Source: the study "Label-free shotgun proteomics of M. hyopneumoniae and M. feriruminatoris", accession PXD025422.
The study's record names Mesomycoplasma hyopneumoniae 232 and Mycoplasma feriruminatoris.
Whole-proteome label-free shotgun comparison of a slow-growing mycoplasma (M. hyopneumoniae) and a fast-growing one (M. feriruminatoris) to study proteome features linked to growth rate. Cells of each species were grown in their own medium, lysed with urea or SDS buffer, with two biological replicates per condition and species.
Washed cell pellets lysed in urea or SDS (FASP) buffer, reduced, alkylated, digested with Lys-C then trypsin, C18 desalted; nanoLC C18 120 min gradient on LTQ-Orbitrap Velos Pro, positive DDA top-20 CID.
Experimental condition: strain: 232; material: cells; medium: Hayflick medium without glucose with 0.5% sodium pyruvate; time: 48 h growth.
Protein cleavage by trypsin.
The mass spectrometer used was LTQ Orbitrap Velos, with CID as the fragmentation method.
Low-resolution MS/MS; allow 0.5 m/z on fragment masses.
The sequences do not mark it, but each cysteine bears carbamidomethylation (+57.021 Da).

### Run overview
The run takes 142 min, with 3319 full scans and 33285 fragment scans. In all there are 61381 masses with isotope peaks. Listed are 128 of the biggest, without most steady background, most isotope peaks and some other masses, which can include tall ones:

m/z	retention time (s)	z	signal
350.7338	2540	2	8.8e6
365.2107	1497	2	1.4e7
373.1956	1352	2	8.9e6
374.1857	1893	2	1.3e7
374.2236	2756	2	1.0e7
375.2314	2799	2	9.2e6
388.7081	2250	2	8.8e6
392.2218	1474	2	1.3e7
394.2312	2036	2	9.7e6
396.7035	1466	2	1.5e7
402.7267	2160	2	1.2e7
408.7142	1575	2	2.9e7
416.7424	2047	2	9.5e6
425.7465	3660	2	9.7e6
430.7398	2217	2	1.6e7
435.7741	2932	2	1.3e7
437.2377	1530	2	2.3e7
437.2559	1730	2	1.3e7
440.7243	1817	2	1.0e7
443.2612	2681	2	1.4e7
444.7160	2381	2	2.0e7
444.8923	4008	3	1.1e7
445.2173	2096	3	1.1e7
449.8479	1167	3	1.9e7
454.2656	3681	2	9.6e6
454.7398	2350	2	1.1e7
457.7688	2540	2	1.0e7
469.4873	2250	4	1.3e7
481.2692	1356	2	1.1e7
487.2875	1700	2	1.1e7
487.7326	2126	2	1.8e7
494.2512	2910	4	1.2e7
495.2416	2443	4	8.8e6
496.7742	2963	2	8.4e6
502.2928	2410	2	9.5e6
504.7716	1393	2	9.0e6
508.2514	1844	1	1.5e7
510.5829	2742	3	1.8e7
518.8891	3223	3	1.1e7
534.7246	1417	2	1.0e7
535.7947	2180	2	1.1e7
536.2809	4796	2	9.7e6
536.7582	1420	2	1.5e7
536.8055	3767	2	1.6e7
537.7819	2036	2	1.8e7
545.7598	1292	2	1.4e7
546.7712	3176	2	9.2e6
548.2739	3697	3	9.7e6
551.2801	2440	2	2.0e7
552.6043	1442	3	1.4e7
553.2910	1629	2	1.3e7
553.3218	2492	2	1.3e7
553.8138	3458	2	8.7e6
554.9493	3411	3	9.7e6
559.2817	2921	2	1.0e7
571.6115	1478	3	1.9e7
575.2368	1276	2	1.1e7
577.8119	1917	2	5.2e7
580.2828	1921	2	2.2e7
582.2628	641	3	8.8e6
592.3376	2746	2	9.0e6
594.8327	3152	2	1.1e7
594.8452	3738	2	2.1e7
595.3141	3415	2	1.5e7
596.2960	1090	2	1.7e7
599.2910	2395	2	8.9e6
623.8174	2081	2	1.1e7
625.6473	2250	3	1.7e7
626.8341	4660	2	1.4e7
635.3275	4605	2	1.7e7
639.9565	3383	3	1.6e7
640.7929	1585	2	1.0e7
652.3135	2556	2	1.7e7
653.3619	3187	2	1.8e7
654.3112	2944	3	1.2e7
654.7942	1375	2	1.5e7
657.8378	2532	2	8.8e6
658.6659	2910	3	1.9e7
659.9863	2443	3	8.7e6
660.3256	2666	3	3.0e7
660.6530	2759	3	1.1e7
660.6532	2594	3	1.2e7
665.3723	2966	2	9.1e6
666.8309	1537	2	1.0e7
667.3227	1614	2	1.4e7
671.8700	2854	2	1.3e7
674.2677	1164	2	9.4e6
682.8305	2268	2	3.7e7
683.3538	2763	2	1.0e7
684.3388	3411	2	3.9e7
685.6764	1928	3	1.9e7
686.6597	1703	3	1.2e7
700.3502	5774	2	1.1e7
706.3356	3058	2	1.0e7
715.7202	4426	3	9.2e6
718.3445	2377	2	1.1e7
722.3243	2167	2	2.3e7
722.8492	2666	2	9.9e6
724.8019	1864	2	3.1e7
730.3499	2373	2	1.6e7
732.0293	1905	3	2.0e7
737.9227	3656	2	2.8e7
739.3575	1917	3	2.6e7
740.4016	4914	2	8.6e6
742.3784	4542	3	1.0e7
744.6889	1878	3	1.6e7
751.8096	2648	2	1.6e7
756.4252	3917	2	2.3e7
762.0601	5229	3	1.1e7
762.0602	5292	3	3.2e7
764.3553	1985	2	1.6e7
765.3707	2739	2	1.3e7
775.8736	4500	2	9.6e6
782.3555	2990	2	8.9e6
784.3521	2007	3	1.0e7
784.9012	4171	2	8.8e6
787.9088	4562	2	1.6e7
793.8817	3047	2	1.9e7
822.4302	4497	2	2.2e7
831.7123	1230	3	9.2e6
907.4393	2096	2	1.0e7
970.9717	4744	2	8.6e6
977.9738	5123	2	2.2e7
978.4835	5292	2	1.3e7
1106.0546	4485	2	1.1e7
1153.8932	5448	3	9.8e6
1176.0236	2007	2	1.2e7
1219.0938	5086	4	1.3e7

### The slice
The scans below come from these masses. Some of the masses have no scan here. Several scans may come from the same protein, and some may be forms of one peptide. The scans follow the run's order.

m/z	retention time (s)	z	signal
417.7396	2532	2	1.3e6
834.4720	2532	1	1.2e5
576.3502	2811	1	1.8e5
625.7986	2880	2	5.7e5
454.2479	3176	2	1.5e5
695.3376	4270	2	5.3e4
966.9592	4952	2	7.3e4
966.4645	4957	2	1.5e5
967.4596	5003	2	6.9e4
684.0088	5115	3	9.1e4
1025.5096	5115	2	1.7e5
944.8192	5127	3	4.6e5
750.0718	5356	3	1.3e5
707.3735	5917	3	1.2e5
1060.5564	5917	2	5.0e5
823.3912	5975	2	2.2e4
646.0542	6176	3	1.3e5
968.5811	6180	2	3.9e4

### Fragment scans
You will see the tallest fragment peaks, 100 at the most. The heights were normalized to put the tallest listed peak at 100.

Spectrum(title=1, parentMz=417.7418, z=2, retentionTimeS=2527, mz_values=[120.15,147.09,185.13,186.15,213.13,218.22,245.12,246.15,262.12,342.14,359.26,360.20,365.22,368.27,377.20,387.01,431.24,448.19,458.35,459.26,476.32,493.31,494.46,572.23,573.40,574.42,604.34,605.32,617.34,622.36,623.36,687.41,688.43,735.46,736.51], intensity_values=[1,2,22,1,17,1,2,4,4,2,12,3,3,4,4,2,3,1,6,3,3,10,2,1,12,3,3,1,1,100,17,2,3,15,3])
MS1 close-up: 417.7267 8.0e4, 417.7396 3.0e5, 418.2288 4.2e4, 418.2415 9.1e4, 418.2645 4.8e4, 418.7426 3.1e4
Fragment ions: 120.15 immonium F | 147.09 y1 | 185.13 a2 | 213.13 b2 | 218.22 y2 | 342.14 b3 | 359.26 y6-H2O²⁺ | 365.22 y3 | 368.27 y6²⁺ | 476.32 y4-NH3 | 493.31 y4 | 494.46 y4 M+1 | 604.34 y5-H2O | 617.34 b5 | 622.36 y5 | 623.36 y5 M+1 | 688.43 b6 | 735.46 y6 | 736.51 y6 M+1
Interpretation: VLEQFAK
Confidence: 0.99
From: ATP-dependent 6-phosphofructokinase (pfkA, Q601D3, Mesomycoplasma hyopneumoniae)

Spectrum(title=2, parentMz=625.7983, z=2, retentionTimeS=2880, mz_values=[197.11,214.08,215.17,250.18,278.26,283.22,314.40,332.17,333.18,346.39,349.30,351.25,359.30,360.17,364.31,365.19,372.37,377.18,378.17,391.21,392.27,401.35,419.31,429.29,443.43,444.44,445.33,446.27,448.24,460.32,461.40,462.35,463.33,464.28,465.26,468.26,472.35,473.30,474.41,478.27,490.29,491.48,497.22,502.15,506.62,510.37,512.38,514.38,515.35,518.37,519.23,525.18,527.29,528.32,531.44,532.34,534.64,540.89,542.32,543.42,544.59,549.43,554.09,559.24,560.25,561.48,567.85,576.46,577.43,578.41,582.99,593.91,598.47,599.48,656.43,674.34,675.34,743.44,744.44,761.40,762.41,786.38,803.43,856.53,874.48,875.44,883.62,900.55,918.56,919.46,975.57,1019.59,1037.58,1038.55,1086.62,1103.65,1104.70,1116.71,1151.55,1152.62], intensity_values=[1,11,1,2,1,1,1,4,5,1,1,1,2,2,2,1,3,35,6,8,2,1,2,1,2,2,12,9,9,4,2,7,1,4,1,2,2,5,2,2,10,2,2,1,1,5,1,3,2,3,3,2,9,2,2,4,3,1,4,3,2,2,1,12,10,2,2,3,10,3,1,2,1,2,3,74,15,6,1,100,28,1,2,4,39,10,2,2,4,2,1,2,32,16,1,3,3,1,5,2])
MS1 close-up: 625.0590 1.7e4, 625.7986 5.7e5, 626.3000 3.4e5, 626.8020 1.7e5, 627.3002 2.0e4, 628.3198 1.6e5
Fragment ions: 214.08 b2 | 333.18 y3 | 377.18 b3 | 378.17 b3 M+1 | 448.24 y4 | 462.35 a4 | 473.30 b4-NH3 | 474.41 b4-NH3 M+1 | 490.29 b4 | 491.48 b4 M+1 | 549.43 a5 | 559.24 y5-H2O or b5-H2O | 576.46 y10²⁺ | 577.43 b5 or y5 | 674.34 y6 | 675.34 y6 M+1 | 743.44 y7-H2O | 744.44 y7-H2O M+1 | 761.40 y7 | 762.41 y7 M+1 | 803.43 b7 | 856.53 y8-H2O | 874.48 y8 | 875.44 y8 M+1 | 918.56 b8 | 919.46 b8 M+1 | 1019.59 y9-H2O | 1037.58 y9 | 1038.55 y9 M+1 | 1103.65 b10 | 1151.55 y10 | 1152.62 y10 M+1
Interpretation: VNYLSPEDGKE
Confidence: 0.99
From: Solute-binding protein family 5 domain-containing protein (mhp164, Q601N8, Mesomycoplasma hyopneumoniae)

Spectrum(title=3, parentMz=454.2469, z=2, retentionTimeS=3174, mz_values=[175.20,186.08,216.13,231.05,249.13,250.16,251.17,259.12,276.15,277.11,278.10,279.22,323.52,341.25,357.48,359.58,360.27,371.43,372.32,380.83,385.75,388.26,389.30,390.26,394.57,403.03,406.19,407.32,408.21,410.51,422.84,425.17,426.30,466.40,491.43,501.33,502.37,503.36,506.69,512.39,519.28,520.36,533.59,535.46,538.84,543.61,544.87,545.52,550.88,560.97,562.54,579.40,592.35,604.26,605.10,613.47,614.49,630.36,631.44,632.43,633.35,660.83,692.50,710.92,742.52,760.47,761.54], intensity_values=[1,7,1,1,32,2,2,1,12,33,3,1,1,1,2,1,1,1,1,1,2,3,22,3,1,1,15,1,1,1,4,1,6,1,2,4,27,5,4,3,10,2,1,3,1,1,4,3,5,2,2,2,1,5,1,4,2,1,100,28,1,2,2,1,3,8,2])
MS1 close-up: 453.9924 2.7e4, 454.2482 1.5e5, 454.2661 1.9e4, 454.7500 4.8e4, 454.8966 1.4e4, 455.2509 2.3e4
Fragment ions: 249.13 a2 | 276.15 y2 | 277.11 b2 | 388.26 b3-H2O | 389.30 y3 | 390.26 y3 M+1 | 406.19 b3 | 407.32 b3 M+1 | 501.33 b4-H2O | 502.37 y4 | 503.36 y4 M+1 | 519.28 b4 | 520.36 b4 M+1 | 613.47 y5-H2O | 614.49 y5-H2O M+1 | 631.44 y5 | 742.52 y6-H2O | 760.47 y6 | 761.54 y6 M+1
Interpretation: FEELITR
Confidence: 0.99
From: Solute-binding protein family 5 domain-containing protein (mhp164, Q601N8, Mesomycoplasma hyopneumoniae)

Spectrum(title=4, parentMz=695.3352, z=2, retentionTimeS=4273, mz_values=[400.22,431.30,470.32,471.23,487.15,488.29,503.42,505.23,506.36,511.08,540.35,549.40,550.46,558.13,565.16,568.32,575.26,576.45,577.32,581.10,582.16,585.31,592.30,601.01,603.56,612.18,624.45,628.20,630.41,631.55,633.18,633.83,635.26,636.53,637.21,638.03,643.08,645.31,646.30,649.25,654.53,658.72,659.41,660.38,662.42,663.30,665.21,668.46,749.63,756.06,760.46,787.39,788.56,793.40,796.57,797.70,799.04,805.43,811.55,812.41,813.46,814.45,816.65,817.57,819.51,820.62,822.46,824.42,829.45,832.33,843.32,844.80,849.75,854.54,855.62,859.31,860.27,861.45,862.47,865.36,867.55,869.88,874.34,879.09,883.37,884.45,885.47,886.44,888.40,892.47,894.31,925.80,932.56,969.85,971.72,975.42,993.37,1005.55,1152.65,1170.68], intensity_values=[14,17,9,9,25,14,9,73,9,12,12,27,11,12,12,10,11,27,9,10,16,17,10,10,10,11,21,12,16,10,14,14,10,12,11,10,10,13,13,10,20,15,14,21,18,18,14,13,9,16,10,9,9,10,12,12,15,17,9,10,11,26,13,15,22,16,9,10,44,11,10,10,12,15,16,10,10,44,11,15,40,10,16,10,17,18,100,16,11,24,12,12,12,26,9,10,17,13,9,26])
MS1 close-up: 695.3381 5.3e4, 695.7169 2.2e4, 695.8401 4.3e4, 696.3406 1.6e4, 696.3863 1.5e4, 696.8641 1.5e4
Fragment ions: 470.32 a5 | 505.23 y5 | 506.36 y5 M+1 | 576.45 y6 | 577.32 y6 M+1 | 585.31 b6 | 805.43 y9 | 814.45 b9 | 867.55 b10-H2O | 885.47 b10 | 886.44 b10 M+1 | 892.47 y10 | 993.37 y11 | 1170.68 b13
Interpretation: IGILTSGGDAPGMNS
Confidence: 0.90
From: ATP-dependent 6-phosphofructokinase (pfkA, Q601D3, Mesomycoplasma hyopneumoniae)

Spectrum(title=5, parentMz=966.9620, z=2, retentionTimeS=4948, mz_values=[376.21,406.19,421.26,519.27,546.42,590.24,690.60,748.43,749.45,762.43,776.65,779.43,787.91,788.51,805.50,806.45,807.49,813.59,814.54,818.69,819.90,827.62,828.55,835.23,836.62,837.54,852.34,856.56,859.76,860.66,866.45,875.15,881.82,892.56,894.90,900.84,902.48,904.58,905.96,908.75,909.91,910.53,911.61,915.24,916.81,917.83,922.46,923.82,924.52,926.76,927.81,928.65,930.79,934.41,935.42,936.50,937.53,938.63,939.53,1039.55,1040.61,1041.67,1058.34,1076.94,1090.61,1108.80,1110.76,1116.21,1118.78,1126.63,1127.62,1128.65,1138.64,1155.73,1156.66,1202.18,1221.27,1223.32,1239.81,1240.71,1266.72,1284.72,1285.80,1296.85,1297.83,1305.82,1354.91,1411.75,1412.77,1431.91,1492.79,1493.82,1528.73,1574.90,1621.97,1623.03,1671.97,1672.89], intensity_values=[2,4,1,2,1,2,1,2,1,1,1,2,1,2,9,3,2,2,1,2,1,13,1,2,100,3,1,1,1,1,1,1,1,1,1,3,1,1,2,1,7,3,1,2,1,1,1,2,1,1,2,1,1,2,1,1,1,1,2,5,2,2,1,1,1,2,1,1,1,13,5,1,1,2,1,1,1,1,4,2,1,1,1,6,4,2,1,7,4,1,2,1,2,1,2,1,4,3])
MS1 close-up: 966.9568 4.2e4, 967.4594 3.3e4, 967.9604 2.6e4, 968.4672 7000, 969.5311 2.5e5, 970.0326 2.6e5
Fragment ions: 406.19 y4 | 519.27 y5 | 590.24 y6 | 805.50 y9 | 806.45 y9 M+1 | 827.62 y17-H2O²⁺ | 836.62 y17²⁺ | 909.91 y18²⁺ | 1039.55 y11 | 1040.61 y11 M+1 | 1126.63 y12 | 1127.62 y12 M+1 | 1239.81 y13 | 1240.71 y13 M+1 | 1296.85 y14 | 1297.83 y14 M+1 | 1411.75 y15 | 1412.77 y15 M+1
Interpretation: NFPYN[+0.9840]GISSFGGTAIGSSR
Confidence: 0.98
From: ATP-dependent 6-phosphofructokinase (pfkA, Q601D3, Mesomycoplasma hyopneumoniae)

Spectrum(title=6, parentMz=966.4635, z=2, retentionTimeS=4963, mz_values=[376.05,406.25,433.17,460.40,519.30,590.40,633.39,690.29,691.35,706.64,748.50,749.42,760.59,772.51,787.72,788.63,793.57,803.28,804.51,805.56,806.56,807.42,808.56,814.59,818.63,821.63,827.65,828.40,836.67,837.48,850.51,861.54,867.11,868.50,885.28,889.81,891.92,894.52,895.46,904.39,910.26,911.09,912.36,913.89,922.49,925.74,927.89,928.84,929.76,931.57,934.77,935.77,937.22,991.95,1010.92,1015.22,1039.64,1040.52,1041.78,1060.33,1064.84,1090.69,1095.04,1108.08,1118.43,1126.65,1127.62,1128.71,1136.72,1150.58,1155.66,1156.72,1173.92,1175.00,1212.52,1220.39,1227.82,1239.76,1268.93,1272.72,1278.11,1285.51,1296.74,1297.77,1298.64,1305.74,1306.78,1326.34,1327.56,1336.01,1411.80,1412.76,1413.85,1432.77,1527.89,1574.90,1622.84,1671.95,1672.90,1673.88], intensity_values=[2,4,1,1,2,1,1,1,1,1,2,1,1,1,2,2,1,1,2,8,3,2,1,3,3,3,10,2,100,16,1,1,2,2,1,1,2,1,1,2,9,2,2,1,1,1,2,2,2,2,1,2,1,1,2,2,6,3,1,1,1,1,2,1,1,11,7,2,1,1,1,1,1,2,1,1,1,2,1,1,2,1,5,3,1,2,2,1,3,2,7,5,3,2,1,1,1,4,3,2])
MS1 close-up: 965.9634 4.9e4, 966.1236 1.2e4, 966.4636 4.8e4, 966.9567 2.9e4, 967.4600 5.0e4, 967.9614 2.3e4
Against scan 5, the neutral mass is about 1.00 Da lighter. Shared peaks include scan 5's y4, y5, y9, y11, y12 and y14.
Fragment ions: 406.25 y4 | 519.30 y5 | 805.56 y9 | 1039.64 y11 | 1040.52 y11 M+1 | 1126.65 y12 | 1127.62 b10 | 1128.71 b10 M+1 | 1296.74 y14 | 1297.77 y14 M+1
Interpretation: NFPYNGISSFGGTAIGSSR
Confidence: 0.99
From: ATP-dependent 6-phosphofructokinase (pfkA, Q601D3, Mesomycoplasma hyopneumoniae)

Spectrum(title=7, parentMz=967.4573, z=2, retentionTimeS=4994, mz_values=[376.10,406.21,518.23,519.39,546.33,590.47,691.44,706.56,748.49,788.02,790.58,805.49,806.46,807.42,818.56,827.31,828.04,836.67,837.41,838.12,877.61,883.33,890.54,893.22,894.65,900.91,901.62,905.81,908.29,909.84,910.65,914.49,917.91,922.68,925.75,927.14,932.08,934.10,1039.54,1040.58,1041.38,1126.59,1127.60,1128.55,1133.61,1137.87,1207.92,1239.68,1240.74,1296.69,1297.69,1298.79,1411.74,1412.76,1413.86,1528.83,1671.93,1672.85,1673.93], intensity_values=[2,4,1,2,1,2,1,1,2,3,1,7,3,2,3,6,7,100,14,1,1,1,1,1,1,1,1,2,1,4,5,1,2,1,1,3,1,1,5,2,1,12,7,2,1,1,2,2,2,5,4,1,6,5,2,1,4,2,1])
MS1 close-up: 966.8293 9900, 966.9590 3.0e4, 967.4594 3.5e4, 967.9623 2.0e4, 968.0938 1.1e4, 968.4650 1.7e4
Fragment ions: 406.21 y4 | 590.47 y6 | 691.44 y7 | 748.49 y8 | 788.02 y16²⁺ | 805.49 y9 | 806.46 y9 M+1 | 836.67 y17²⁺ | 909.84 y18²⁺ | 1039.54 y11 | 1040.58 y11 M+1 | 1126.59 y12 | 1127.60 y12 M+1 | 1128.55 b10 | 1296.69 y14 | 1297.69 y14 M+1 | 1411.74 y15 | 1412.76 y15 M+1
Interpretation: NFPYN[+0.9840]GISSFGGTAIGSSR selected as M+1
Confidence: 0.90
From: ATP-dependent 6-phosphofructokinase (pfkA, Q601D3, Mesomycoplasma hyopneumoniae)

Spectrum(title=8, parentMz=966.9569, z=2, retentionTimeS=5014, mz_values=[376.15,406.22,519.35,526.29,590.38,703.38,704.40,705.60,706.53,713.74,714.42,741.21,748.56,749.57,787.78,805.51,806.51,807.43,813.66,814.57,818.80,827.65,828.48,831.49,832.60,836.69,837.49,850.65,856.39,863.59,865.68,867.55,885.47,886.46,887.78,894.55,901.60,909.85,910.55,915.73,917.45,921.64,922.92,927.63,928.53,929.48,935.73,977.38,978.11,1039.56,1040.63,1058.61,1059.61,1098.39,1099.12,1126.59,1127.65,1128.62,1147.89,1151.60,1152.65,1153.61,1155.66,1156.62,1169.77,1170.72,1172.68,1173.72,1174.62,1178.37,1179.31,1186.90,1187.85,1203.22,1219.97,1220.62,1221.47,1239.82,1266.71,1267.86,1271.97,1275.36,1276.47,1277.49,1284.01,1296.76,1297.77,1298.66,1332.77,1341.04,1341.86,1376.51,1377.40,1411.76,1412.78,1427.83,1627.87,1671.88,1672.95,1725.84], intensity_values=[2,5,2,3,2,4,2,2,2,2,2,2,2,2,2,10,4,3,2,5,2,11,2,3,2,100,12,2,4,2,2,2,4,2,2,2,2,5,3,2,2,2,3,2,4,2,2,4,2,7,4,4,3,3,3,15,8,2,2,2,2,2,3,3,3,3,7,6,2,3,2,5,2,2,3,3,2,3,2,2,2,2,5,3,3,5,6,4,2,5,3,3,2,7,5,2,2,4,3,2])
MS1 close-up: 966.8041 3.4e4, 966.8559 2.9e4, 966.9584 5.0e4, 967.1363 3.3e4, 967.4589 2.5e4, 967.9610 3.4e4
Same precursor as scan 5. Recurring here: that scan's y6, y9, y11, y12, y13, y14, y15 and y17²⁺.
Fragment ions: 406.22 y4 | 519.35 y5 | 590.38 y6 | 805.51 y9 | 806.51 y9 M+1 | 807.43 b7 | 827.65 y17-H2O²⁺ | 836.69 y17²⁺ | 1039.56 y11 | 1040.63 y11 M+1 | 1126.59 y12 | 1127.65 y12 M+1 | 1239.82 y13 | 1296.76 y14 | 1411.76 y15 | 1412.78 y15 M+1
Interpretation: NFPYN[+0.9840]GISSFGGTAIGSSR
Confidence: 0.95
From: ATP-dependent 6-phosphofructokinase (pfkA, Q601D3, Mesomycoplasma hyopneumoniae)

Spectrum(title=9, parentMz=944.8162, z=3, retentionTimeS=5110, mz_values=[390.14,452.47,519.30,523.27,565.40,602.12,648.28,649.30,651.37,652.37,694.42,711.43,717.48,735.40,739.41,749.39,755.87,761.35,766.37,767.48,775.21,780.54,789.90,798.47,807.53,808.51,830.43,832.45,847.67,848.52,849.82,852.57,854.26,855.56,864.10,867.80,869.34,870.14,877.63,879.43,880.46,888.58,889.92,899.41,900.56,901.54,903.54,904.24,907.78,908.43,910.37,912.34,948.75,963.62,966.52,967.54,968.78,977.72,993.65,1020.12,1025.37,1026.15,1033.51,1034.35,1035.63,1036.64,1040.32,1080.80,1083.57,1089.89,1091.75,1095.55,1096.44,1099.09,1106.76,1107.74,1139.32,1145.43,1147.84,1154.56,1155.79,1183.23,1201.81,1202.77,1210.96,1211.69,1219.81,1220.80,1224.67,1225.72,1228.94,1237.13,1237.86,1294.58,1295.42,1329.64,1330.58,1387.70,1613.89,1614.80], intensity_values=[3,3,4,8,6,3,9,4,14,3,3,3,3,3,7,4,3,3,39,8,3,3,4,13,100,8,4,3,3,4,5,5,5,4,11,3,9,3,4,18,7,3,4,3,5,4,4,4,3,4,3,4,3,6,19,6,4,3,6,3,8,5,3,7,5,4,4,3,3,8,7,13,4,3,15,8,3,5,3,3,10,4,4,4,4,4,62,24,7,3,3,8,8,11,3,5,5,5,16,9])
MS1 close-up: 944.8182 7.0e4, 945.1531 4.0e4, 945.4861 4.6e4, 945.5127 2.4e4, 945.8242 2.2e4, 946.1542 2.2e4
Fragment ions: 523.27 y4 | 651.37 y5 | 652.37 y5 M+1 | 749.39 y6-NH3 | 766.37 y6 | 767.48 y6 M+1 | 798.47 y13-H2O²⁺ | 807.53 y13²⁺ | 864.10 y14²⁺ | 869.34 b15²⁺ | 879.43 y7 | 966.52 y8 | 967.54 y8 M+1 | 993.65 b9 | 1091.75 b19²⁺ | 1095.55 y9 | 1096.44 y9 M+1 | 1106.76 b10 | 1107.74 b10 M+1 | 1155.79 b20²⁺ | 1219.81 b11 | 1220.80 b11 M+1 | 1224.67 y10 | 1225.72 y10 M+1 | 1237.13 b21²⁺ | 1294.58 b22²⁺ | 1387.70 y11 | 1613.89 y13 | 1614.80 y13 M+1
Interpretation: ALDINQKPILIPEYEESLDQYNAR
Confidence: 0.99
From: Solute-binding protein family 5 domain-containing protein (mhp164, Q601N8, Mesomycoplasma hyopneumoniae)

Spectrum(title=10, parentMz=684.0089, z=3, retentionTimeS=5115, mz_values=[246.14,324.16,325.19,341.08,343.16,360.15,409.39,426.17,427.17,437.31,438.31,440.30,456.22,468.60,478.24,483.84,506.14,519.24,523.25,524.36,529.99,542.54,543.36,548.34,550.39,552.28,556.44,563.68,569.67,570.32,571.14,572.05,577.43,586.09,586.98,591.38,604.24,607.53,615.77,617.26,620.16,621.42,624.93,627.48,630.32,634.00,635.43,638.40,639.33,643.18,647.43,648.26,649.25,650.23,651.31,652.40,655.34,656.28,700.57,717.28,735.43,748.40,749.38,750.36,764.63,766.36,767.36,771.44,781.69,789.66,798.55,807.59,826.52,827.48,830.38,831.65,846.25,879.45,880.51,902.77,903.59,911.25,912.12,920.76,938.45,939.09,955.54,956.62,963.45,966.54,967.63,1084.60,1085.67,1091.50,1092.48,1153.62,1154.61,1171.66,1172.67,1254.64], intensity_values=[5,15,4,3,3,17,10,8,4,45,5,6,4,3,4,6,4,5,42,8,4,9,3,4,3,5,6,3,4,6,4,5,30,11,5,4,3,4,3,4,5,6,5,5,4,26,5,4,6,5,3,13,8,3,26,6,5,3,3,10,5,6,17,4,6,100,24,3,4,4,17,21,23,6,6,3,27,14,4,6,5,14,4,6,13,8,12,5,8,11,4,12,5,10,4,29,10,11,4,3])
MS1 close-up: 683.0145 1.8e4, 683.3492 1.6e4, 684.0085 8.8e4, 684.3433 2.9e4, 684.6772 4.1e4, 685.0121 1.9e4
Compared with scan 9, the neutral mass is about 782.42 Da lighter. Shared peaks include that scan's y4, y5, y6, y7, y8 and y13²⁺. Moved by the same mass, divided by the ion's charge: that scan's b10 to 324.16 (b3 here), b11 to 437.31 (b4 here), b15²⁺ to 478.24 (b8²⁺ here), b21²⁺ to 846.25 (b14²⁺ here).
Fragment ions: 246.14 y2 | 324.16 b3 | 343.16 y3-NH3 | 360.15 y3 | 437.31 b4 | 438.31 b4 M+1 | 478.24 b8²⁺ | 483.84 y8²⁺ | 523.25 y4 | 524.36 y4 M+1 | 548.34 y9²⁺ | 577.43 b10-H2O²⁺ | 634.00 b11-H2O²⁺ | 651.31 y5 | 652.40 y5 M+1 | 748.40 y6-H2O | 749.38 y6-NH3 | 750.36 y6-NH3 M+1 | 766.36 y6 | 767.36 y6 M+1 | 798.55 y13-H2O²⁺ or a7 | 807.59 y13²⁺ | 826.52 b7 | 827.48 b7 M+1 | 846.25 b14²⁺ | 879.45 y7 | 880.51 y7 M+1 | 938.45 b16²⁺ | 955.54 b8 | 956.62 b8 M+1 | 966.54 y8 | 967.63 y8 M+1 | 1084.60 b9 | 1085.67 b9 M+1 | 1153.62 b10-H2O | 1154.61 b10-H2O M+1 | 1171.66 b10 | 1172.67 b10 M+1
Interpretation: PILIPEYEESLDQYNAR
Confidence: 0.99
From: Solute-binding protein family 5 domain-containing protein (mhp164, Q601N8, Mesomycoplasma hyopneumoniae)

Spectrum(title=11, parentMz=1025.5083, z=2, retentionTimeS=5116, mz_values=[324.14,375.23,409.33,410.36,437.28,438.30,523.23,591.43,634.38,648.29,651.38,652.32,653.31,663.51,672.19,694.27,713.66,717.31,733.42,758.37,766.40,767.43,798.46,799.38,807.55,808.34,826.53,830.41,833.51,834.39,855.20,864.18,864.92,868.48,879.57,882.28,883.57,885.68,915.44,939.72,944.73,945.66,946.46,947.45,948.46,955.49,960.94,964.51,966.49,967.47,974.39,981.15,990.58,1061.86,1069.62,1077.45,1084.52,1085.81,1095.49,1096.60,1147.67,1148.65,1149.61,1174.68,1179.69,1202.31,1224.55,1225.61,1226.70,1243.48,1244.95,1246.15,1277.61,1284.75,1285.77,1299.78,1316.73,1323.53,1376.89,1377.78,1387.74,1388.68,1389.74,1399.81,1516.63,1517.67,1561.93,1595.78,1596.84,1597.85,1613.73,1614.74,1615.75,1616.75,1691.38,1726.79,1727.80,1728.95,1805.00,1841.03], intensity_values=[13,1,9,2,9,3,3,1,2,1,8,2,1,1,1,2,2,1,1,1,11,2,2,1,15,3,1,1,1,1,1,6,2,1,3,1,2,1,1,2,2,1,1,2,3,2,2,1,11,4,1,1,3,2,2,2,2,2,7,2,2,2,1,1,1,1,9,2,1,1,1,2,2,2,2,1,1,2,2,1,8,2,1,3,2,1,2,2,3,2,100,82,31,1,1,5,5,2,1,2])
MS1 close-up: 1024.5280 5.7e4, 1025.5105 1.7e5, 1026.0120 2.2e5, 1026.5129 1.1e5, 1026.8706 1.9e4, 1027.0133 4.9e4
Same neutral mass as scan 10, at another charge and at about the same time. The peaks in common include scan 10's b8, b9, y4, y5, y6, y7, y8 and y13²⁺.
Fragment ions: 324.14 b3 | 409.33 a4 | 437.28 b4 | 438.30 b4 M+1 | 523.23 y4 | 651.38 y5 | 652.32 y5 M+1 | 694.27 y11²⁺ | 766.40 y6 | 767.43 y6 M+1 | 807.55 y13²⁺ | 864.18 y14²⁺ | 879.57 y7 | 948.46 y8-H2O | 955.49 b8 | 966.49 y8 | 967.47 y8 M+1 | 1084.52 b9 | 1095.49 y9 | 1096.60 y9 M+1 | 1224.55 y10 | 1225.61 y10 M+1 | 1387.74 y11 | 1388.68 y11 M+1 | 1399.81 b12 | 1516.63 y12 | 1517.67 y12 M+1 | 1595.78 y13-H2O | 1596.84 y13-NH3 | 1597.85 y13-NH3 M+1 | 1613.73 y13 | 1614.74 y13 M+1 | 1726.79 y14 | 1727.80 y14 M+1
Interpretation: PILIPEYEESLDQYNAR
Confidence: 0.99
From: Solute-binding protein family 5 domain-containing protein (mhp164, Q601N8, Mesomycoplasma hyopneumoniae)

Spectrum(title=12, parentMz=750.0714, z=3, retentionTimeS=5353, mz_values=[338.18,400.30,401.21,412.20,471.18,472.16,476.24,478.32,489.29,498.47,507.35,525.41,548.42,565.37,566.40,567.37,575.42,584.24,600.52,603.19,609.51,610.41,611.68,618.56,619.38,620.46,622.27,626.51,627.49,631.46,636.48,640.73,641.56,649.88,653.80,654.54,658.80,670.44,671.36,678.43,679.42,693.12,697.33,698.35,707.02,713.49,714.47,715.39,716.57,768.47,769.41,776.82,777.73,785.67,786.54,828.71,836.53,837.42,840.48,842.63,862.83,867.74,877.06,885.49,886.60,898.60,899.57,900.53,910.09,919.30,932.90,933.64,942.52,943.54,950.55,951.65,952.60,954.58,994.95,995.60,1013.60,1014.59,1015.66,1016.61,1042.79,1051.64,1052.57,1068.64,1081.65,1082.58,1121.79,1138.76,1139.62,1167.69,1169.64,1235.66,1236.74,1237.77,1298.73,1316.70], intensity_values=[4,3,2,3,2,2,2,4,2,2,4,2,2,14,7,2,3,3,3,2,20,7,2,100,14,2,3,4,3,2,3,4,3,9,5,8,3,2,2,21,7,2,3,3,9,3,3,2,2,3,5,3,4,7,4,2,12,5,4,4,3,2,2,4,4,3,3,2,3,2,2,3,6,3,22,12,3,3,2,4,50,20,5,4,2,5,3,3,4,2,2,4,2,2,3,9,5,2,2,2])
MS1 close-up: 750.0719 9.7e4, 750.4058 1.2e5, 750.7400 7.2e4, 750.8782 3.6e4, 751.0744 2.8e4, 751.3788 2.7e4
Fragment ions: 478.32 y4 | 525.41 b5 | 565.37 y5 | 566.40 y5 M+1 | 609.51 y12-H2O²⁺ or b6-NH3 | 618.56 y12²⁺ | 626.51 b6 | 649.88 b14²⁺ | 678.43 y6 | 679.42 y6 M+1 | 707.02 b15²⁺ | 713.49 b7 | 768.47 y16²⁺ | 836.53 y8 | 837.42 y8 M+1 | 942.52 b10 | 943.54 b10 M+1 | 950.55 y9 | 951.65 y9 M+1 | 1013.60 b11 | 1014.59 b11 M+1 | 1081.65 y10 | 1082.58 y10 M+1 | 1167.69 b13 | 1235.66 y12 | 1236.74 y12 M+1 | 1298.73 b14
Interpretation: KIGILTSGGDAPGMNSAISFLAK
Confidence: 0.99
From: ATP-dependent 6-phosphofructokinase (pfkA, Q601D3, Mesomycoplasma hyopneumoniae)

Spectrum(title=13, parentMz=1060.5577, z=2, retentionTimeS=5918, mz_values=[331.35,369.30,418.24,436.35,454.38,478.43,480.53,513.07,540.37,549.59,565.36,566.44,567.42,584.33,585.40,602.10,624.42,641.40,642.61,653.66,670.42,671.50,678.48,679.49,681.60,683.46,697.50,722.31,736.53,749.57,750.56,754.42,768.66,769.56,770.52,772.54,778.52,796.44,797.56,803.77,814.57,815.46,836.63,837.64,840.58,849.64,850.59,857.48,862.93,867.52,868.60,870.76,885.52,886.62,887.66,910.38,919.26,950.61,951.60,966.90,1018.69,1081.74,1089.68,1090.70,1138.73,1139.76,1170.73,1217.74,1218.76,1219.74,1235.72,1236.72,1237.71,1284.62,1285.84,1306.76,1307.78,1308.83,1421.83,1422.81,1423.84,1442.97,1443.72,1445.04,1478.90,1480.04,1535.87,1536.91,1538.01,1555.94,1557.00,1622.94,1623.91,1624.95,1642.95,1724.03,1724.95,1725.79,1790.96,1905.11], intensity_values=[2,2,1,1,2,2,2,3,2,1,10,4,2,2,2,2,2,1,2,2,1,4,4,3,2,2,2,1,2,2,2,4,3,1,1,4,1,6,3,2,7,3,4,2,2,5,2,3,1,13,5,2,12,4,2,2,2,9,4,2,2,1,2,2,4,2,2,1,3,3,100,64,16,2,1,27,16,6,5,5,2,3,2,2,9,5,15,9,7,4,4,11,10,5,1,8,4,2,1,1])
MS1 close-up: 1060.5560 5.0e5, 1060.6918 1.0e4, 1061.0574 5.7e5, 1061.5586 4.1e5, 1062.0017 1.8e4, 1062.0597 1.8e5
Against scan 12, this peptide measures about 128.09 Da lighter. Shared peaks include that scan's y4, y5, y6, y8, y9, y12 and y16²⁺. Shifted by that mass: scan 12's b10 to 814.57 (b9 here), b11 to 885.52 (b10 here), b14 to 1170.73 (b13 here).
Fragment ions: 331.35 y3 | 478.43 y4 | 565.36 y5 | 566.44 y5 M+1 | 671.50 a8 | 678.48 y6 | 749.57 y7 | 768.66 y16²⁺ | 796.44 b9-H2O | 797.56 b9-H2O M+1 | 814.57 b9 | 815.46 b9 M+1 | 836.63 y8 | 837.64 y8 M+1 | 867.52 b10-H2O | 868.60 b10-H2O M+1 | 885.52 b10 | 886.62 b10 M+1 | 919.26 y19²⁺ | 950.61 y9 | 951.60 y9 M+1 | 1138.73 y11 | 1139.76 y11 M+1 | 1170.73 b13 | 1218.76 y12-NH3 | 1219.74 y12-NH3 M+1 | 1235.72 y12 | 1236.72 y12 M+1 | 1284.62 b14 | 1306.76 y13 | 1307.78 y13 M+1 | 1421.83 y14 | 1422.81 y14 M+1 | 1478.90 y15 | 1480.04 y15 M+1 | 1535.87 y16 | 1536.91 y16 M+1 | 1555.94 b17 | 1557.00 b17 M+1 | 1622.94 y17 | 1623.91 y17 M+1 | 1642.95 b18 | 1724.03 y18 | 1724.95 y18 M+1
Interpretation: IGILTSGGDAPGMNSAISFLAK
Confidence: 0.99
From: ATP-dependent 6-phosphofructokinase (pfkA, Q601D3, Mesomycoplasma hyopneumoniae)

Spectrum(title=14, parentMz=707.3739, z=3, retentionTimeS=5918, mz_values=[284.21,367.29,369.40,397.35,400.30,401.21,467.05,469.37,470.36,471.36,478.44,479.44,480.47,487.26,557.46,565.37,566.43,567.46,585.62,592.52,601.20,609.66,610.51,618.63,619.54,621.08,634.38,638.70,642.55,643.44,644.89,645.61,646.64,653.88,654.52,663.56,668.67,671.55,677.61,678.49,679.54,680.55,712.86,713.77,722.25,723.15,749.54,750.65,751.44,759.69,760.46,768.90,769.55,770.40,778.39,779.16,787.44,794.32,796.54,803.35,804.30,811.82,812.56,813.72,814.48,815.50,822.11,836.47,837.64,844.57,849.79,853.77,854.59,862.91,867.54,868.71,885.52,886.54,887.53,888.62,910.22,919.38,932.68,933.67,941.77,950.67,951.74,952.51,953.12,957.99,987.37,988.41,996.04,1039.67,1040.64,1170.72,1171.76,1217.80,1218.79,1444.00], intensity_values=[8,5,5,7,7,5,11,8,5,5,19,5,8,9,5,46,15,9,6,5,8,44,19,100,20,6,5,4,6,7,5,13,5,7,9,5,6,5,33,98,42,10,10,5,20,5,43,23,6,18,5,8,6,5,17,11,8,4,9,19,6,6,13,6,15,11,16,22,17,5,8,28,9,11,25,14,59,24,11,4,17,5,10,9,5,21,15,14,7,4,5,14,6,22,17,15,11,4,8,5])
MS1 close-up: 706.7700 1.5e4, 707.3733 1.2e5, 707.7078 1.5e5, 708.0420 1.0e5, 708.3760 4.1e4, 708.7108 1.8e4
The same neutral mass as scan 13, at another charge and at about the same time. The peaks in common include that scan's b10, b13, y4, y5, y6, y7, y8 and y9.
Fragment ions: 284.21 b3 | 369.40 a4 | 397.35 b4 | 478.44 y4 | 479.44 y4 M+1 | 480.47 b5-H2O | 557.46 a6 | 565.37 y5 | 566.43 y5 M+1 | 618.63 y12²⁺ | 642.55 b7 | 653.88 y13²⁺ | 677.61 b15-H2O²⁺ | 678.49 y6 | 679.54 y6 M+1 | 712.86 b16-H2O²⁺ | 722.25 b16²⁺ | 749.54 y7 | 750.65 y7 M+1 | 769.55 b17-H2O²⁺ | 778.39 b17²⁺ | 796.54 b9-H2O | 814.48 b9 | 822.11 b18²⁺ | 836.47 y8 | 862.91 y18²⁺ | 867.54 b10-H2O | 868.71 b10-H2O M+1 | 885.52 b10 | 886.54 b10 M+1 | 910.22 y19-H2O²⁺ | 932.68 y9-H2O | 950.67 y9 | 951.74 y9 M+1 | 1039.67 b12 | 1040.64 b12 M+1 | 1170.72 b13 | 1171.76 b13 M+1
Interpretation: IGILTSGGDAPGMNSAISFLAK
Confidence: 0.99
From: ATP-dependent 6-phosphofructokinase (pfkA, Q601D3, Mesomycoplasma hyopneumoniae)

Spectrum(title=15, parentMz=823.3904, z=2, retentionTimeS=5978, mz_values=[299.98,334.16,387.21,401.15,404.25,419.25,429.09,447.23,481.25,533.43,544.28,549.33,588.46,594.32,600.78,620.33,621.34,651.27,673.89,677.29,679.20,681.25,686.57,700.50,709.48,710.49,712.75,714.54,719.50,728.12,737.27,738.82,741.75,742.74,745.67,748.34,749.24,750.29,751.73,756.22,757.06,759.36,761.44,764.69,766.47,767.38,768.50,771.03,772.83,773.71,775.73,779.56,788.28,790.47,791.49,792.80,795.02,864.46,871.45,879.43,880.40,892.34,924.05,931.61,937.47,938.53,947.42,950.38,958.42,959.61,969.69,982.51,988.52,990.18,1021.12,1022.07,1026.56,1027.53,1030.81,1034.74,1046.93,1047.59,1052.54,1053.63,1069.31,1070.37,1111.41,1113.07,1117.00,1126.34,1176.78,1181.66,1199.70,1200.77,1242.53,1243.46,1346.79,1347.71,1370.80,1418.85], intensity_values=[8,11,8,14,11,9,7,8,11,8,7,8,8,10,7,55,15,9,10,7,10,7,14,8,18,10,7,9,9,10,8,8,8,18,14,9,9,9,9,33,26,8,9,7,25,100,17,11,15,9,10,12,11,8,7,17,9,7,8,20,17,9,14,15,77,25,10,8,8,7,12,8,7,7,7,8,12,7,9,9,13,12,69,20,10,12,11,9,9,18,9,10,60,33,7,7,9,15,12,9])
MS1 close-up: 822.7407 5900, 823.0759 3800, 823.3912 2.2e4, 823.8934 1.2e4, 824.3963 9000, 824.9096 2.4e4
Fragment ions: 387.21 y3-NH3 | 404.25 y3 | 419.25 a4 | 447.23 b4 | 533.43 y4 | 594.32 b5 | 620.33 y5 | 621.34 y5 M+1 | 673.89 y11²⁺ | 681.25 a6 | 709.48 b6 or y12²⁺ | 748.34 b7-H2O | 766.47 b7 | 767.38 y6 | 768.50 y6 M+1 | 879.43 b8 | 937.47 y8 | 938.53 y8 M+1 | 1026.56 b9 | 1027.53 b9 M+1 | 1052.54 y9 | 1053.63 y9 M+1 | 1199.70 y10 | 1200.77 y10 M+1 | 1242.53 b11 | 1346.79 y11 | 1370.80 b12
Interpretation: IDAFFN[+0.9840]GLFSEQEK
Confidence: 0.99
From: Solute-binding protein family 5 domain-containing protein (mhp164, Q601N8, Mesomycoplasma hyopneumoniae)

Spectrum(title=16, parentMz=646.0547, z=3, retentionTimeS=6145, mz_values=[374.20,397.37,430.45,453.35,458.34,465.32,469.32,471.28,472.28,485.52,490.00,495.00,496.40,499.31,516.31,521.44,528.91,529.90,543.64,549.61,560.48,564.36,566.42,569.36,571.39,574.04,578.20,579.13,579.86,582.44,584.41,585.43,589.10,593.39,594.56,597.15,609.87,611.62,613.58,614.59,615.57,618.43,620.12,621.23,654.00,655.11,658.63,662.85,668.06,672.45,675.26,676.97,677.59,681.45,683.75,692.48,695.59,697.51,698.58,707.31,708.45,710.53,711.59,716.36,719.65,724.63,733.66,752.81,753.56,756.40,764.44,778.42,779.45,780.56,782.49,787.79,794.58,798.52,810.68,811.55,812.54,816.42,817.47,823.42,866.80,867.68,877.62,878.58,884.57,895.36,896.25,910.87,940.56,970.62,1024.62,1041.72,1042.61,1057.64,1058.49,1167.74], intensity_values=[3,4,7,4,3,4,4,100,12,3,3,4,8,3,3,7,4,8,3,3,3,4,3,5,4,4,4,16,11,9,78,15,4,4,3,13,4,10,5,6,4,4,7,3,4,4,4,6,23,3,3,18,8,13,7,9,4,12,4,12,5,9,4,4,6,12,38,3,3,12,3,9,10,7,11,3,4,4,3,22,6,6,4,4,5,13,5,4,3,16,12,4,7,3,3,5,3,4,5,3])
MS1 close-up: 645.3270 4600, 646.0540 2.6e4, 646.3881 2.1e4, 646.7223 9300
Fragment ions: 374.20 y3 | 469.32 b5 | 471.28 y4 | 472.28 y4 M+1 | 564.36 b6-H2O | 582.44 b6 | 584.41 y5 | 585.43 y5 M+1 | 611.62 b12-H2O²⁺ | 668.06 b13-H2O²⁺ | 676.97 b13²⁺ | 681.45 b7 | 697.51 y6 | 698.58 y6 M+1 | 724.63 b14-H2O²⁺ | 733.66 b14²⁺ | 782.49 b8 | 811.55 y7 | 812.54 y7 M+1 | 940.56 y8 | 1041.72 y9 | 1042.61 y9 M+1
Interpretation: GKPSVIVTITENILPNLK
Confidence: 0.99
From: ATP-dependent 6-phosphofructokinase (pfkA, Q601D3, Mesomycoplasma hyopneumoniae)

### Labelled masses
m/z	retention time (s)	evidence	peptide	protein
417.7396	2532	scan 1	VLEQFAK	pfkA
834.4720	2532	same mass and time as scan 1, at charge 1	VLEQFAK	pfkA
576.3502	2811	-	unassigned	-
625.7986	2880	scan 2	VNYLSPEDGKE	mhp164
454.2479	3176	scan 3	FEELITR	mhp164
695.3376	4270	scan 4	IGILTSGGDAPGMNS	pfkA
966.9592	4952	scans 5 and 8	NFPYN[+0.9840]GISSFGGTAIGSSR	pfkA
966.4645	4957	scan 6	NFPYNGISSFGGTAIGSSR	pfkA
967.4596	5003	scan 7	NFPYN[+0.9840]GISSFGGTAIGSSR selected as M+1	pfkA
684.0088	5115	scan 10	PILIPEYEESLDQYNAR	mhp164
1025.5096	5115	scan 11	PILIPEYEESLDQYNAR	mhp164
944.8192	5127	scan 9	ALDINQKPILIPEYEESLDQYNAR	mhp164
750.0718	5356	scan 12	KIGILTSGGDAPGMNSAISFLAK	pfkA
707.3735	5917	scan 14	IGILTSGGDAPGMNSAISFLAK	pfkA
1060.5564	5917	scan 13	IGILTSGGDAPGMNSAISFLAK	pfkA
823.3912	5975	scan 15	IDAFFN[+0.9840]GLFSEQEK	mhp164
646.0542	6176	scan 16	GKPSVIVTITENILPNLK	pfkA
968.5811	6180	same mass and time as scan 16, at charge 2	GKPSVIVTITENILPNLK	pfkA

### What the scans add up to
- Scans 1, 4, 5, 6, 7, 8, 12, 13, 14 and 16: 6 peptides of ATP-dependent 6-phosphofructokinase (pfkA, Q601D3, Mesomycoplasma hyopneumoniae). These scans cover residues 4-26, 55-73 and 206-230 of its 322 residues.
- Scans 2, 3, 9, 10, 11 and 15: 5 peptides of Solute-binding protein family 5 domain-containing protein (mhp164, Q601N8, Mesomycoplasma hyopneumoniae). These scans cover residues 754-760, 785-822 and 882-892 of its 892 residues.